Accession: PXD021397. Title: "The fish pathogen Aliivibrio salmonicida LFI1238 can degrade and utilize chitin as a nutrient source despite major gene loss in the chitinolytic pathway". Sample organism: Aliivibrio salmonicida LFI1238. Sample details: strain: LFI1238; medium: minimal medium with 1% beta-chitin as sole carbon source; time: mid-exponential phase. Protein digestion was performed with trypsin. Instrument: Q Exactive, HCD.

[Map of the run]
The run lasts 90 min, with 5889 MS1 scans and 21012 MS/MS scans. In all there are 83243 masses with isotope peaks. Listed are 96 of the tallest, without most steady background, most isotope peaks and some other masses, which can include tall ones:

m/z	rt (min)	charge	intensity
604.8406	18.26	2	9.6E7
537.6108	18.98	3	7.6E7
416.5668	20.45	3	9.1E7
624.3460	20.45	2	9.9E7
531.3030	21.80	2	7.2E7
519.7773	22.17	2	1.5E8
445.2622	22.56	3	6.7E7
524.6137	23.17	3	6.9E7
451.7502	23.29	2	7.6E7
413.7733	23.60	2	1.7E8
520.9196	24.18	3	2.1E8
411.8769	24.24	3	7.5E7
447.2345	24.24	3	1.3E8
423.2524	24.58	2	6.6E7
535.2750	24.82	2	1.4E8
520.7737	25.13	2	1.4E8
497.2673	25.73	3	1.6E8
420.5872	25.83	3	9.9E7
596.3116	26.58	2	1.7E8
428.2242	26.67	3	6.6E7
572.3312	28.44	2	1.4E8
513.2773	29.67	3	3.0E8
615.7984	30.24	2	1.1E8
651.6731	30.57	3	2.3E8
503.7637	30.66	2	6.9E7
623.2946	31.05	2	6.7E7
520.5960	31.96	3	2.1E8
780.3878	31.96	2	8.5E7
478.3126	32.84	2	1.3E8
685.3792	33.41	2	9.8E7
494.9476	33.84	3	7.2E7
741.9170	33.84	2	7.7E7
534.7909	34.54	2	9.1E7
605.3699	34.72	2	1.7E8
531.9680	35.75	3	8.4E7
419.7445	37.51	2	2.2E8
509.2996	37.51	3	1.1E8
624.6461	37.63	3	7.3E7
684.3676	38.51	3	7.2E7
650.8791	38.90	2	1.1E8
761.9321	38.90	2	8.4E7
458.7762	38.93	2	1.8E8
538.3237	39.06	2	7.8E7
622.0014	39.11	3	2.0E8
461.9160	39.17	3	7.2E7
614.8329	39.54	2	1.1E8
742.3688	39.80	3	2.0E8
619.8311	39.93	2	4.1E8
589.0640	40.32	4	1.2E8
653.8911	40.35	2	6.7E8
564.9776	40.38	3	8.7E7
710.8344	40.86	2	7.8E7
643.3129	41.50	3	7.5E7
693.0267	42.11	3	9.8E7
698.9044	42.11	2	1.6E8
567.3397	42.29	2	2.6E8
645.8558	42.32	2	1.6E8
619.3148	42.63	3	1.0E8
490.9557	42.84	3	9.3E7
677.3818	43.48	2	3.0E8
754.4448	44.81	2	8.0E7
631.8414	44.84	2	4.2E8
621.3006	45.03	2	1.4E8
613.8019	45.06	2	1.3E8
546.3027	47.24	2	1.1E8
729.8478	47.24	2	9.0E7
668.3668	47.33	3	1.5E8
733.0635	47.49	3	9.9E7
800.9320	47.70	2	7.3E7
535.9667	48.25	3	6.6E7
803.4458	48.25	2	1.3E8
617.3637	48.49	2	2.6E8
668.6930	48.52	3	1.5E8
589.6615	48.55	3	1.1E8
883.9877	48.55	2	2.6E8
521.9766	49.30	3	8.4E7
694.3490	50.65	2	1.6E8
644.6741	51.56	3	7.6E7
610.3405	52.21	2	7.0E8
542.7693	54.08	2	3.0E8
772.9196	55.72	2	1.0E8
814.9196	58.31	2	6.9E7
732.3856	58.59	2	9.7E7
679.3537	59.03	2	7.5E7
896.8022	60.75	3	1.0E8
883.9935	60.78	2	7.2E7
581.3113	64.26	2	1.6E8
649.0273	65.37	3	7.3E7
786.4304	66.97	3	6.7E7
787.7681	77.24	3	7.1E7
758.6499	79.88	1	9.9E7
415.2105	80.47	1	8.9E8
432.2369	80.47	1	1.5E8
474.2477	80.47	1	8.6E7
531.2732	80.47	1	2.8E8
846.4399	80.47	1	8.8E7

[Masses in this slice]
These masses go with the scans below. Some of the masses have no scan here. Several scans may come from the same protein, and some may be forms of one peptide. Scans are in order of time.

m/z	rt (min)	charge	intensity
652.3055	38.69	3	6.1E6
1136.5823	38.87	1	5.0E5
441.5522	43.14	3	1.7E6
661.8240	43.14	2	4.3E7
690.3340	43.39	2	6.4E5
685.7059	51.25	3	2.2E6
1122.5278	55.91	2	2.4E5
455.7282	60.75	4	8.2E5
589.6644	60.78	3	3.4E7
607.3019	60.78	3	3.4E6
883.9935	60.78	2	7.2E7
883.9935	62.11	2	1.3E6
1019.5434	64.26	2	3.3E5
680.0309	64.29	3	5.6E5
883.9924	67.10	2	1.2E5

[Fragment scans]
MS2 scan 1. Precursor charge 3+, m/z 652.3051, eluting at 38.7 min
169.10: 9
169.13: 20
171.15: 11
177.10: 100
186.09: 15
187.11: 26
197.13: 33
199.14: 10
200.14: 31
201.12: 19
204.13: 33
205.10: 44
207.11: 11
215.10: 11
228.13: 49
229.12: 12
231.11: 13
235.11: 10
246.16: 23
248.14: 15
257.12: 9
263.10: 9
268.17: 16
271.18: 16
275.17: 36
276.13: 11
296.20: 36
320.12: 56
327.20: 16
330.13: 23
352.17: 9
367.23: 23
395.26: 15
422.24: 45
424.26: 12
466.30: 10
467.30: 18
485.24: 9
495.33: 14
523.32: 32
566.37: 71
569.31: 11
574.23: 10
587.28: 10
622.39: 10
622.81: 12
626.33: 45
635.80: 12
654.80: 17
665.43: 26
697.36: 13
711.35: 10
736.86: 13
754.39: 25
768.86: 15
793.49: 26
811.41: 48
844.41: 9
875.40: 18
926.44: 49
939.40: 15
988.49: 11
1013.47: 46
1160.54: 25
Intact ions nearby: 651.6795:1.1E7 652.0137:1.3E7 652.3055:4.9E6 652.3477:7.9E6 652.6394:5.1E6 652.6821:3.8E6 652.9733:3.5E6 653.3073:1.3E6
Ranking:
1) GFDVDIANALC[+57.0215]KEM[+15.9949]EAR, 90%
From: Arginine/ornithine periplasmic binding protein-dependent transporter (aotJ, B6EH61)
Peak labels: a2 = 177.10; b2 = 205.10; y2 = 246.16; b3 = 320.12; y11-CH4SO²⁺ = 622.81; y11²⁺ = 654.80; y12²⁺ = 711.35; y13-CH4SO²⁺ = 736.86; y13²⁺ = 768.86; y7-CH4SO = 875.40; y7 = 939.40; y8-CH4SO = 988.49

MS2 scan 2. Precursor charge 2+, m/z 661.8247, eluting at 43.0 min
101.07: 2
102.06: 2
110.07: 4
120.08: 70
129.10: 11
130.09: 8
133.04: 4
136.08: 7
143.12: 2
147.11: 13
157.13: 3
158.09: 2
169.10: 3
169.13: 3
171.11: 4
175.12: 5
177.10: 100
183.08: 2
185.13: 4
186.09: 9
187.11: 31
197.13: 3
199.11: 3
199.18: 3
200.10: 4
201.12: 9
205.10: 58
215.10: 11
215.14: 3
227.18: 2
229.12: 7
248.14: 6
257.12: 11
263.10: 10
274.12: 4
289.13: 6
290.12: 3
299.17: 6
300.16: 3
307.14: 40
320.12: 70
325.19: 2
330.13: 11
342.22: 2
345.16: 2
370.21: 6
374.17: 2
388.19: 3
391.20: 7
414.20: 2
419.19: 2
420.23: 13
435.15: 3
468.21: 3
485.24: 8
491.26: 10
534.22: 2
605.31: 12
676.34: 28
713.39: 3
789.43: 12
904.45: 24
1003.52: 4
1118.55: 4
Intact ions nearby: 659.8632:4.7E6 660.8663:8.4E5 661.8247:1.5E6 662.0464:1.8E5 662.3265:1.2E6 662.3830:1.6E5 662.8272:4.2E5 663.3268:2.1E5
Against scan 1, the neutral mass is about 632.26 Da lighter. The peaks in common include scan 1's b2 and b3. Moved by the same mass: that scan's y7 to 307.14 (y2 here).
Ranking:
1) GFDVDIANALC[+57.0215]K, 99%
From: Arginine/ornithine periplasmic binding protein-dependent transporter (aotJ, B6EH61)
Peak labels: F immonium = 120.08; y1-H2O = 129.10; y1-NH3 = 130.09; C(cam) immonium = 133.04; y1 = 147.11; int IA-CO = 157.13; int AN-CO = 158.09; a2 = 177.10; int IA = 185.13; int AN = 186.09; int DV-CO = 187.11; int DI-CO = 201.12; b2 = 205.10; int DV = 215.10; int DI = 229.12; int ANA = 257.12; int FD = 263.10; int LC[+57.0215] = 274.12; y2-H2O = 289.13; y2-NH3 = 290.12; int IAN = 299.17; int DIA = 300.16; y2 = 307.14; b3 = 320.12; int DVD = 330.13; int ALC[+57.0215] = 345.16; int IANA = 370.21; a4 = 391.20; int DIAN = 414.20; b4 = 419.19; y3 = 420.23; y4 = 491.26; b5 = 534.22; y5 = 605.31; y6 = 676.34; y7 = 789.43; y8 = 904.45; y9 = 1003.52; y10 = 1118.55

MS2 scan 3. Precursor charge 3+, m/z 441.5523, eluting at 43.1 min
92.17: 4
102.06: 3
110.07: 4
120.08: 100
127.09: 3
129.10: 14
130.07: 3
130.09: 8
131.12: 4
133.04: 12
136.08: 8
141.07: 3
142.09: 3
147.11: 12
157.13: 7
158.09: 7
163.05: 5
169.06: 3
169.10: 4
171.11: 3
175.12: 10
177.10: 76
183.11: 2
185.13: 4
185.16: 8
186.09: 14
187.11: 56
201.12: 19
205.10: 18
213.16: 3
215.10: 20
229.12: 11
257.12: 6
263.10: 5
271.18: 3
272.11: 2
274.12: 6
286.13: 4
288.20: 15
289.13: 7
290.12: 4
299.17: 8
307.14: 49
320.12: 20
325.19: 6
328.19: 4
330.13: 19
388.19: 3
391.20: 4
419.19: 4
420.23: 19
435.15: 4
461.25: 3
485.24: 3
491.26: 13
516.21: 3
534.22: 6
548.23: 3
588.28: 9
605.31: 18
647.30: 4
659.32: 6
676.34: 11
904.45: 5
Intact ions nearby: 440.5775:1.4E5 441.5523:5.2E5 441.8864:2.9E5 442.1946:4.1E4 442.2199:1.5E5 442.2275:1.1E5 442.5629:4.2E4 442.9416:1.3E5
Same neutral mass as scan 2, at another charge and at about the same time. The peaks in common include scan 2's b5, y1, y2, y3, y4, y5, y6 and y8.
Ranking:
1) GFDVDIANALC[+57.0215]K, 99%
From: Arginine/ornithine periplasmic binding protein-dependent transporter (aotJ, B6EH61)
Peak labels: F immonium = 120.08; y1-H2O = 129.10; y1-NH3 = 130.09; C(cam) immonium = 133.04; y1 = 147.11; int IA-CO = 157.13; int AN-CO = 158.09; a2 = 177.10; int IA = 185.13; int AN = 186.09; int DV-CO = 187.11; int DI-CO = 201.12; b2 = 205.10; int DV = 215.10; int DI = 229.12; int ANA = 257.12; int FD = 263.10; int LC[+57.0215] = 274.12; y2-H2O = 289.13; y2-NH3 = 290.12; int IAN = 299.17; y2 = 307.14; b3 = 320.12; int VDI = 328.19; int DVD = 330.13; a4 = 391.20; b4 = 419.19; y3 = 420.23; y4 = 491.26; b5-H2O = 516.21; b5 = 534.22; y5-NH3 = 588.28; y5 = 605.31; b6 = 647.30; y6-NH3 = 659.32; y6 = 676.34; y8 = 904.45

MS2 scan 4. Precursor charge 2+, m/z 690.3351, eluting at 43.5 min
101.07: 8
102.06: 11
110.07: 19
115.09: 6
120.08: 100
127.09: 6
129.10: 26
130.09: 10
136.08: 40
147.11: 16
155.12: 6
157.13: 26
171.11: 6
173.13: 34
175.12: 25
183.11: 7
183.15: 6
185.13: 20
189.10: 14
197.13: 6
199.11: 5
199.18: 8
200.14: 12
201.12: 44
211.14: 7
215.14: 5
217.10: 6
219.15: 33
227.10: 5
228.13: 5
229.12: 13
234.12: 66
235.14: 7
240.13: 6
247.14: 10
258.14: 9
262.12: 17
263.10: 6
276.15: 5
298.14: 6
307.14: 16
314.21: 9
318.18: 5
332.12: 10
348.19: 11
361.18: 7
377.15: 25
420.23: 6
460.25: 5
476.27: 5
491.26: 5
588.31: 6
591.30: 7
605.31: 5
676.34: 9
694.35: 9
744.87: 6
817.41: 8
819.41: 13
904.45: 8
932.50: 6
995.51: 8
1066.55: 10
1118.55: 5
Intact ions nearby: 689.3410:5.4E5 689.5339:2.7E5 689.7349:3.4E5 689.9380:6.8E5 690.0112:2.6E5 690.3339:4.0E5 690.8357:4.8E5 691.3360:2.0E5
Relative to scan 3, this peptide measures about 57.02 Da heavier. Shared peaks include that scan's y1, y2, y3, y4, y5, y6 and y8. Shifted by that mass: scan 3's b2 to 262.12, b3 to 377.15.
Ranking:
1) [+57.0215]-GFDVDIANALC[+57.0215]K, 70%
From: Arginine/ornithine periplasmic binding protein-dependent transporter (aotJ, B6EH61), if the peptide is right
Peak labels: F immonium = 120.08; y1-H2O = 129.10; y1-NH3 = 130.09; y1 = 147.11; a2 = 234.12; b2 = 262.12; y2 = 307.14; b3 = 377.15; y3 = 420.23; y4 = 491.26; y5 = 605.31; y6 = 676.34; y8 = 904.45; y10 = 1118.55

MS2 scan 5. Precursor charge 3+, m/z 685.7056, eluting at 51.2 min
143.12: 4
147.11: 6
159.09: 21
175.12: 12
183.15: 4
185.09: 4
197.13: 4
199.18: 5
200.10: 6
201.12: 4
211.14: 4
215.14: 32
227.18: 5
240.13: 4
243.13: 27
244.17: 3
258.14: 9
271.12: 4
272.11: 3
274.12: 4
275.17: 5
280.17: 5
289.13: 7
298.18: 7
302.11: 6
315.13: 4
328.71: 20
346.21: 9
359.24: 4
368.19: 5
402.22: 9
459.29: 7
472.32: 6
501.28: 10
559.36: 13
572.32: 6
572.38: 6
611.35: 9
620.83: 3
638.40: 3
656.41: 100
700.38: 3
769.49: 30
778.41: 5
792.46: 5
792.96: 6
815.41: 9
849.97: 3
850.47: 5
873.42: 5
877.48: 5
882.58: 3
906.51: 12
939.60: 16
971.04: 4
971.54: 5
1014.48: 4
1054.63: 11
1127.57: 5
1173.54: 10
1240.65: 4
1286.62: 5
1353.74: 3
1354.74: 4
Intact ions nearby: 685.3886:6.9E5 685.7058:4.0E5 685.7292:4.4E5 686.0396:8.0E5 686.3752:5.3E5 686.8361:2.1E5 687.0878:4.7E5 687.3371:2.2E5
Ranking:
1) C[+57.0215]KIVAQDWDGIIPSLLAR, 99%
From: Arginine/ornithine periplasmic binding protein-dependent transporter (aotJ, B6EH61)
Peak labels: W immonium = 159.09; y1 = 175.12; int IP-CO = 183.15; int PS = 185.09; int II-CO = 199.18; int AQ = 200.10; int SL = 201.12; int IP = 211.14; int II = 227.18; b2-H2O = 271.12; b2-NH3 = 272.11; int DW-CO = 274.12; int IPS-H2O = 280.17; b2 = 289.13; int IPS = 298.18; int DW = 302.11; int AQD = 315.13; y6²⁺ = 328.71; y3 = 359.24; b3 = 402.22; y4 = 472.32; b4 = 501.28; y5 = 559.36; b5 = 572.32; y6-H2O = 638.40; y6 = 656.41; b6 = 700.38; y7 = 769.49; b7 = 815.41; y8 = 882.58; y9 = 939.60; y10 = 1054.63; b10 = 1173.54; b11 = 1286.62
Further peaks fit a co-eluting peptide: IELDSGRVEQELILLAQK/3 at m/z 685.39, with y1 = 147.11; b2 = 243.13; y2 = 275.17; y3 = 346.21; y4 = 459.29; y5 = 572.38; b10 = 1127.57

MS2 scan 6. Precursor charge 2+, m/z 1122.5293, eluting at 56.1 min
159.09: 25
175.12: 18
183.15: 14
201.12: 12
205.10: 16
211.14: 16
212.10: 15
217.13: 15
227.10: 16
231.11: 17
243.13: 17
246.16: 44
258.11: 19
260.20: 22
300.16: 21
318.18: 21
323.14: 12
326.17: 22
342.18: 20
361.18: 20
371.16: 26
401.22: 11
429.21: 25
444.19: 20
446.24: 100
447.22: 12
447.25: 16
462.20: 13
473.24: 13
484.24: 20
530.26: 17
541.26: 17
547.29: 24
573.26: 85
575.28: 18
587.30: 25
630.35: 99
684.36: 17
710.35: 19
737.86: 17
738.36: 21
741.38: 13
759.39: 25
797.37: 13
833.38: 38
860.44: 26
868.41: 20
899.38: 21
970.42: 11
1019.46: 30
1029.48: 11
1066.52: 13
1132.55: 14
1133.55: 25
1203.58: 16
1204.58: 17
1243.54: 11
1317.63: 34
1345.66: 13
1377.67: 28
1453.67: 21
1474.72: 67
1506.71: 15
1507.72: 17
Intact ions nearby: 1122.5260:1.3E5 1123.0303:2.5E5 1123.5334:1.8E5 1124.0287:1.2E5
Ranking: no peptide assigned

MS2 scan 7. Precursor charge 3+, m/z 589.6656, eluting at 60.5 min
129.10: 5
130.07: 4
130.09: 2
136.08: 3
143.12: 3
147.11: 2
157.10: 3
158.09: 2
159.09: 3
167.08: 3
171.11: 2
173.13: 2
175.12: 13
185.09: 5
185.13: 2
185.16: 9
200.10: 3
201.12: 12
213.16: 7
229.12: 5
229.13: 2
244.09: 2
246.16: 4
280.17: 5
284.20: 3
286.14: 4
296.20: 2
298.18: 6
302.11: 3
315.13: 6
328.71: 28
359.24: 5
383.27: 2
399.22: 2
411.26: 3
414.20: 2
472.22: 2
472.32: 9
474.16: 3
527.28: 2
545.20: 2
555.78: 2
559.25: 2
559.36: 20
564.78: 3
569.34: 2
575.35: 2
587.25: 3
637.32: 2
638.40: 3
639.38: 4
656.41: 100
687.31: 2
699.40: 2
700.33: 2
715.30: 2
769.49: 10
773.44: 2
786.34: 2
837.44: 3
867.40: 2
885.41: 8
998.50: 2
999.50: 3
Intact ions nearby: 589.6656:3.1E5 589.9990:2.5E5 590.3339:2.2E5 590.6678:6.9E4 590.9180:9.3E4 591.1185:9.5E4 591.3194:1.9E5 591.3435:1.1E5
Compared with scan 5, the neutral mass is about 288.12 Da lighter. Recurring here: scan 5's y1, y3, y4, y5, y6, y6²⁺ and y7. Shifted by that mass: scan 5's b4 to 213.16 (b2 here), b5 to 284.20 (b3 here), b7 to 527.28 (b5 here), b10 to 885.41 (b8 here), b11 to 998.50 (b9 here).
Ranking:
1) IVAQDWDGIIPSLLAR, 99%
From: Arginine/ornithine periplasmic binding protein-dependent transporter (aotJ, B6EH61)
Peak labels: int VA-CO = 143.12; int PS-CO = 157.10; y1-NH3 = 158.09; W immonium = 159.09; int PS-H2O = 167.08; int VA = 171.11; int SL-CO = 173.13; y1 = 175.12; int PS = 185.09; int LA = 185.13; a2 = 185.16; int AQ = 200.10; int SL = 201.12; b2 = 213.16; y2-NH3 = 229.13; int QD = 244.09; y2 = 246.16; int IPS-H2O = 280.17; b3 = 284.20; int DGI = 286.14; int IPS = 298.18; int DW = 302.11; int AQD = 315.13; y6²⁺ = 328.71; y3 = 359.24; int DGII = 399.22; int IIPS = 411.26; int VAQD = 414.20; int WDGI = 472.22; y4 = 472.32; int DWDG = 474.16; b5 = 527.28; int QDWD = 545.20; y5 = 559.36; y6-H2O = 638.40; y6-NH3 = 639.38; y6 = 656.41; y7 = 769.49; b8-H2O = 867.40; b8 = 885.41; b9 = 998.50; b9 isotope = 999.50

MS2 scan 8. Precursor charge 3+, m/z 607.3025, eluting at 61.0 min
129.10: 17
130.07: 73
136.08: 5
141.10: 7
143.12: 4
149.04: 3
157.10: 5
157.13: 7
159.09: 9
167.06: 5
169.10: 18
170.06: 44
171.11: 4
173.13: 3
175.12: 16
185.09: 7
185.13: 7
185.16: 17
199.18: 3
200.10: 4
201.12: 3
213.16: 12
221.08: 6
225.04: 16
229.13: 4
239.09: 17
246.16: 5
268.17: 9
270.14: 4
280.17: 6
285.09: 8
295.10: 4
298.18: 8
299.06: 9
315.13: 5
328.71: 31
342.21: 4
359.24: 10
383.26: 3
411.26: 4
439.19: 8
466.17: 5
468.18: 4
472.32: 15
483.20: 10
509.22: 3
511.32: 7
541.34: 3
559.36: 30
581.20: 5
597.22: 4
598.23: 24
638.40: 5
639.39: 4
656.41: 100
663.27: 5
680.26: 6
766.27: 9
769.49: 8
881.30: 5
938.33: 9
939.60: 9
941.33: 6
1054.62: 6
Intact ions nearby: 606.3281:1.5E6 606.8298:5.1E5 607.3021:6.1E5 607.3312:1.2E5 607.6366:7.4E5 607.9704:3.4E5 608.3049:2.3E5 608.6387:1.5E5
Compared with scan 7, this peptide measures about 52.91 Da heavier. Recurring here: that scan's y1, y2, y3, y4, y5, y6, y6²⁺ and y7. Shifted by that mass: that scan's b8 to 938.33.
Ranking:
1) IVAQDWDGIIPSLLAR plus an iron(III) ion in place of three protons (+52.911 Da), site not determined, 90%
From: Arginine/ornithine periplasmic binding protein-dependent transporter (aotJ, B6EH61)
Peak labels: int VA-CO = 143.12; int PS-CO = 157.10; int LA-CO = 157.13; W immonium = 159.09; int VA = 171.11; int SL-CO = 173.13; y1 = 175.12; int PS = 185.09; int LA = 185.13; a2 = 185.16; int AQ = 200.10; int SL = 201.12; b2 = 213.16; y2-NH3 = 229.13; y2 = 246.16; int IPS-H2O = 280.17; int IPS = 298.18; y6²⁺ = 328.71; y3-NH3 = 342.21; y3 = 359.24; int IIPS = 411.26; y4 = 472.32; y5-H2O = 541.34; y5 = 559.36; y6-H2O = 638.40; y6-NH3 = 639.39; y6 = 656.41; b6 = 766.27; y7 = 769.49; b7 = 881.30; b8 = 938.33; y9 = 939.60; y10 = 1054.62

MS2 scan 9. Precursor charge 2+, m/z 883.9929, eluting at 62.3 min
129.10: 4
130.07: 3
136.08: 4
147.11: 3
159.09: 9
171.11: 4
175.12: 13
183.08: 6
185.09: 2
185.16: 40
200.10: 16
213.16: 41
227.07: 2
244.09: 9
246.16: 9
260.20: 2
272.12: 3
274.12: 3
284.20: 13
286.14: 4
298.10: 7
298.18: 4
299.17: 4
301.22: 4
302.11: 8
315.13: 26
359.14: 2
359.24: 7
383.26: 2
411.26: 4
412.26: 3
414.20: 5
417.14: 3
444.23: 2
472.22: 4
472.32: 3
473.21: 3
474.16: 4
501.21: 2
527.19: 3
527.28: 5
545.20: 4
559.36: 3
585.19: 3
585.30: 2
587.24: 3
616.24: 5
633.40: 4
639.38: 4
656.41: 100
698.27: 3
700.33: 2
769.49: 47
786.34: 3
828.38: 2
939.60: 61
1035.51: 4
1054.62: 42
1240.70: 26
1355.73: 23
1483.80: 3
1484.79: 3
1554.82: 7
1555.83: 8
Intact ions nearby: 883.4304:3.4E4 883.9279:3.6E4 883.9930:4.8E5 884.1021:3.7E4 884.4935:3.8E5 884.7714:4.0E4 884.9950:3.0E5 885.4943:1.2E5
The same neutral mass as scan 7, in a different charge state, but 2 min later. Recurring here: that scan's b5, y1, y2, y3, y4, y5, y6 and y7.
Ranking:
1) IVAQDWDGIIPSLLAR, 99%
From: Arginine/ornithine periplasmic binding protein-dependent transporter (aotJ, B6EH61)
Peak labels: W immonium = 159.09; int VA = 171.11; y1 = 175.12; int PS = 185.09; a2 = 185.16; int AQ = 200.10; b2 = 213.16; int QD = 244.09; y2 = 246.16; int DW-CO = 274.12; b3 = 284.20; int DGI = 286.14; int IPS = 298.18; int VAQ = 299.17; int DW = 302.11; int AQD = 315.13; int WDG = 359.14; y3 = 359.24; int IIPS = 411.26; b4 = 412.26; int VAQD = 414.20; int DWD = 417.14; int WDGI = 472.22; y4 = 472.32; int DWDG = 474.16; int AQDW = 501.21; b5 = 527.28; int QDWD = 545.20; y5 = 559.36; y6-NH3 = 639.38; y6 = 656.41; y7 = 769.49; b7 = 828.38; y9 = 939.60; y10 = 1054.62; y11 = 1240.70; y12 = 1355.73; y13 = 1483.80; y13 isotope = 1484.79; y14 = 1554.82; y14 isotope = 1555.83

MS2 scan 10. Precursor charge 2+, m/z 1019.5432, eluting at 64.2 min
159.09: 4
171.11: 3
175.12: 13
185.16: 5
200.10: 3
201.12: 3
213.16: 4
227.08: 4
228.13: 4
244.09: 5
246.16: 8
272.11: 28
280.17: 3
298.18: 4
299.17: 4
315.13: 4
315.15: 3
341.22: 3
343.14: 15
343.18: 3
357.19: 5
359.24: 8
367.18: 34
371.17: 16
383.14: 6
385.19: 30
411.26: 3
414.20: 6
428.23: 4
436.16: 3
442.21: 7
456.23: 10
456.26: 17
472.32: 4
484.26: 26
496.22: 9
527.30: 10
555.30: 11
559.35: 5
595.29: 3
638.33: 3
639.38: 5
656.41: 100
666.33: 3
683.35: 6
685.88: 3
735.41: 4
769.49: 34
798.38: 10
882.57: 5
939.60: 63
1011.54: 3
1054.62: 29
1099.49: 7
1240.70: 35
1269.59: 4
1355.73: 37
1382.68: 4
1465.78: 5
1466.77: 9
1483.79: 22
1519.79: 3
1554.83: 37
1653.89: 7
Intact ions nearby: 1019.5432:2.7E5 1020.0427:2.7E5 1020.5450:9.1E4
Compared with scan 5, the neutral mass is about 17.02 Da lighter. Shared peaks include scan 5's y3, y4, y5, y6, y7, y8, y9 and y10. Moved by the same mass: that scan's b2 to 272.11, b3 to 385.19, b4 to 484.26, b5 to 555.30, b6 to 683.35.
Ranking:
1) C[+39.9949]KIVAQDWDGIIPSLLAR, 75%
From: Arginine/ornithine periplasmic binding protein-dependent transporter (aotJ, B6EH61), if the peptide is right
Peak labels: W immonium = 159.09; int VA = 171.11; y1 = 175.12; int IV-CO = 185.16; int AQ = 200.10; int SL = 201.12; int IV = 213.16; int QD = 244.09; y2 = 246.16; b2 = 272.11; int IPS-H2O = 280.17; int IPS = 298.18; int VAQ = 299.17; int AQD = 315.13; a3 = 357.19; y3 = 359.24; b3-H2O = 367.18; b3 = 385.19; int IIPS = 411.26; int VAQD = 414.20; a4 = 456.26; y4 = 472.32; b4 = 484.26; a5 = 527.30; b5 = 555.30; y5 = 559.35; y6-NH3 = 639.38; y6 = 656.41; b6-NH3 = 666.33; b6 = 683.35; y7 = 769.49; b7 = 798.38; y8 = 882.57; y9 = 939.60; y10 = 1054.62; b9 = 1099.49; y11 = 1240.70; b11 = 1269.59; y12 = 1355.73; b12 = 1382.68; y13-H2O = 1465.78; y13-NH3 = 1466.77; y13 = 1483.79; y14 = 1554.83; y15 = 1653.89

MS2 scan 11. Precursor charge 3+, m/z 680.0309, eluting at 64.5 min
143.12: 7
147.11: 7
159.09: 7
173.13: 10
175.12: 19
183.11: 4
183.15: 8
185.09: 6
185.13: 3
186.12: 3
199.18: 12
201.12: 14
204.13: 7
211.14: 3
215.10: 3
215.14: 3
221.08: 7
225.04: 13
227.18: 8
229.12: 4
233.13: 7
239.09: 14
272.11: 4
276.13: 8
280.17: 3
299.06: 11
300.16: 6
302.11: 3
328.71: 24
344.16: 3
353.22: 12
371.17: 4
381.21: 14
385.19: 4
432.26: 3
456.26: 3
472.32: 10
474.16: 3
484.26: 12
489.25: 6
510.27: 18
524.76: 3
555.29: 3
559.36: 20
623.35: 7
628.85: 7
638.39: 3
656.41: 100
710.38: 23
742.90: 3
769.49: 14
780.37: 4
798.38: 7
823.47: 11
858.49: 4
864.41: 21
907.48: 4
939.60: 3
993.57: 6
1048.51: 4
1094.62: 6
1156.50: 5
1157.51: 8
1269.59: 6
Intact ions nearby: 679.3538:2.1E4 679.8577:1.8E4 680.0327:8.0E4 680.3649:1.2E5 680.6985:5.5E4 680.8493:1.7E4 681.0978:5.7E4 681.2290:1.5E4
Against scan 5, the neutral mass is about 17.02 Da lighter. Shared peaks include scan 5's y1, y4, y5, y6, y6²⁺, y7 and y9. Moved by the same mass: that scan's b2 to 272.11, b3 to 385.19, b4 to 484.26, b5 to 555.29, b7 to 798.38.
Ranking:
1) C[+39.9949]KIVAQDWDGIIPSLLAR, 75%
From: Arginine/ornithine periplasmic binding protein-dependent transporter (aotJ, B6EH61), if the peptide is right
Peak labels: W immonium = 159.09; int SL-CO = 173.13; y1 = 175.12; int SL-H2O = 183.11; int IP-CO = 183.15; int PS = 185.09; int LA = 185.13; int II-CO = 199.18; int SL = 201.12; int IP = 211.14; int II = 227.18; b2 = 272.11; int DW = 302.11; y6²⁺ = 328.71; b3 = 385.19; a4 = 456.26; y4 = 472.32; int DWDG = 474.16; b4 = 484.26; b5 = 555.29; y5 = 559.36; y6-H2O = 638.39; y6 = 656.41; y7 = 769.49; b7-H2O = 780.37; b7 = 798.38; y9 = 939.60; b10 = 1156.50; b11 = 1269.59

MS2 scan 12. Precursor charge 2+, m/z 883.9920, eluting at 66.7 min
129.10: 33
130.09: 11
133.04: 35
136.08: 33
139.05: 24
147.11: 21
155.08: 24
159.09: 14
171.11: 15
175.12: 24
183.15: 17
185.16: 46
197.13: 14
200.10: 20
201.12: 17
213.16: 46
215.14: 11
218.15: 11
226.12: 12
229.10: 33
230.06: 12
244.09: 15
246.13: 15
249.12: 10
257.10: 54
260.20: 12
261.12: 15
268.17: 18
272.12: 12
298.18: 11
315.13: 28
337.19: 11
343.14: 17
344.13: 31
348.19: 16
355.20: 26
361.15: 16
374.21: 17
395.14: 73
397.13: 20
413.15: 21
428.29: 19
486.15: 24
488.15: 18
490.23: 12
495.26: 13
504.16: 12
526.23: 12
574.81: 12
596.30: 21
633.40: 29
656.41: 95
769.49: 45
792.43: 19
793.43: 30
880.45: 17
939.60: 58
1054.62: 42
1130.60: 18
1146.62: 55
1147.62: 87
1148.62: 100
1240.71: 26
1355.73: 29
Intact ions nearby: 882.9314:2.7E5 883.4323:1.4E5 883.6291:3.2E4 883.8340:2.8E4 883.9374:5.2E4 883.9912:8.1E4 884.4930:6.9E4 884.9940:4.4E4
The same precursor as scan 9, but 4 min later. The peaks in common include that scan's b2, y1, y6, y7, y9, y10, y11 and y12.
Ranking:
1) IVAQDWDGIIPSLLAR, 99%
From: Arginine/ornithine periplasmic binding protein-dependent transporter (aotJ, B6EH61)
Peak labels: W immonium = 159.09; y1 = 175.12; a2 = 185.16; b2 = 213.16; int IPS = 298.18; int AQD = 315.13; y6 = 656.41; y7 = 769.49; y9 = 939.60; y10 = 1054.62; y11 = 1240.71; y12 = 1355.73

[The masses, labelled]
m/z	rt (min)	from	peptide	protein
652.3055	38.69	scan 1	GFDVDIANALC[+57.0215]KEM[+15.9949]EAR	aotJ
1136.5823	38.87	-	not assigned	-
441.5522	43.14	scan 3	GFDVDIANALC[+57.0215]K	aotJ
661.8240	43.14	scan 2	GFDVDIANALC[+57.0215]K	aotJ
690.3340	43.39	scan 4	[+57.0215]-GFDVDIANALC[+57.0215]K (uncertain)	aotJ, if the peptide is right
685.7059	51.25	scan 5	C[+57.0215]KIVAQDWDGIIPSLLAR	aotJ
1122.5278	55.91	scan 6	not assigned	-
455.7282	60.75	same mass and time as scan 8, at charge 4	IVAQDWDGIIPSLLAR with an iron(III) ion in place of three protons (+52.911 Da); the site is not settled	aotJ
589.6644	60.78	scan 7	IVAQDWDGIIPSLLAR	aotJ
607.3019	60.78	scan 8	IVAQDWDGIIPSLLAR, carrying an iron(III) ion in place of three protons (+52.911 Da) at an undetermined site	aotJ
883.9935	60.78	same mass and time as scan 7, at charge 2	IVAQDWDGIIPSLLAR	aotJ
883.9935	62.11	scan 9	IVAQDWDGIIPSLLAR	aotJ
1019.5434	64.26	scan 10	C[+39.9949]KIVAQDWDGIIPSLLAR (uncertain)	aotJ, if the peptide is right
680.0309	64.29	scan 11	C[+39.9949]KIVAQDWDGIIPSLLAR (uncertain)	aotJ, if the peptide is right
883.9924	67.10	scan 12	IVAQDWDGIIPSLLAR	aotJ

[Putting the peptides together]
- Scans 1, 2, 3, 5, 7, 8, 9 and 12: 4 peptides of Arginine/ornithine periplasmic binding protein-dependent transporter (aotJ, B6EH61). These scans cover residues 49-83 of its 258 residues. Scans 4, 10 and 11 may belong here too.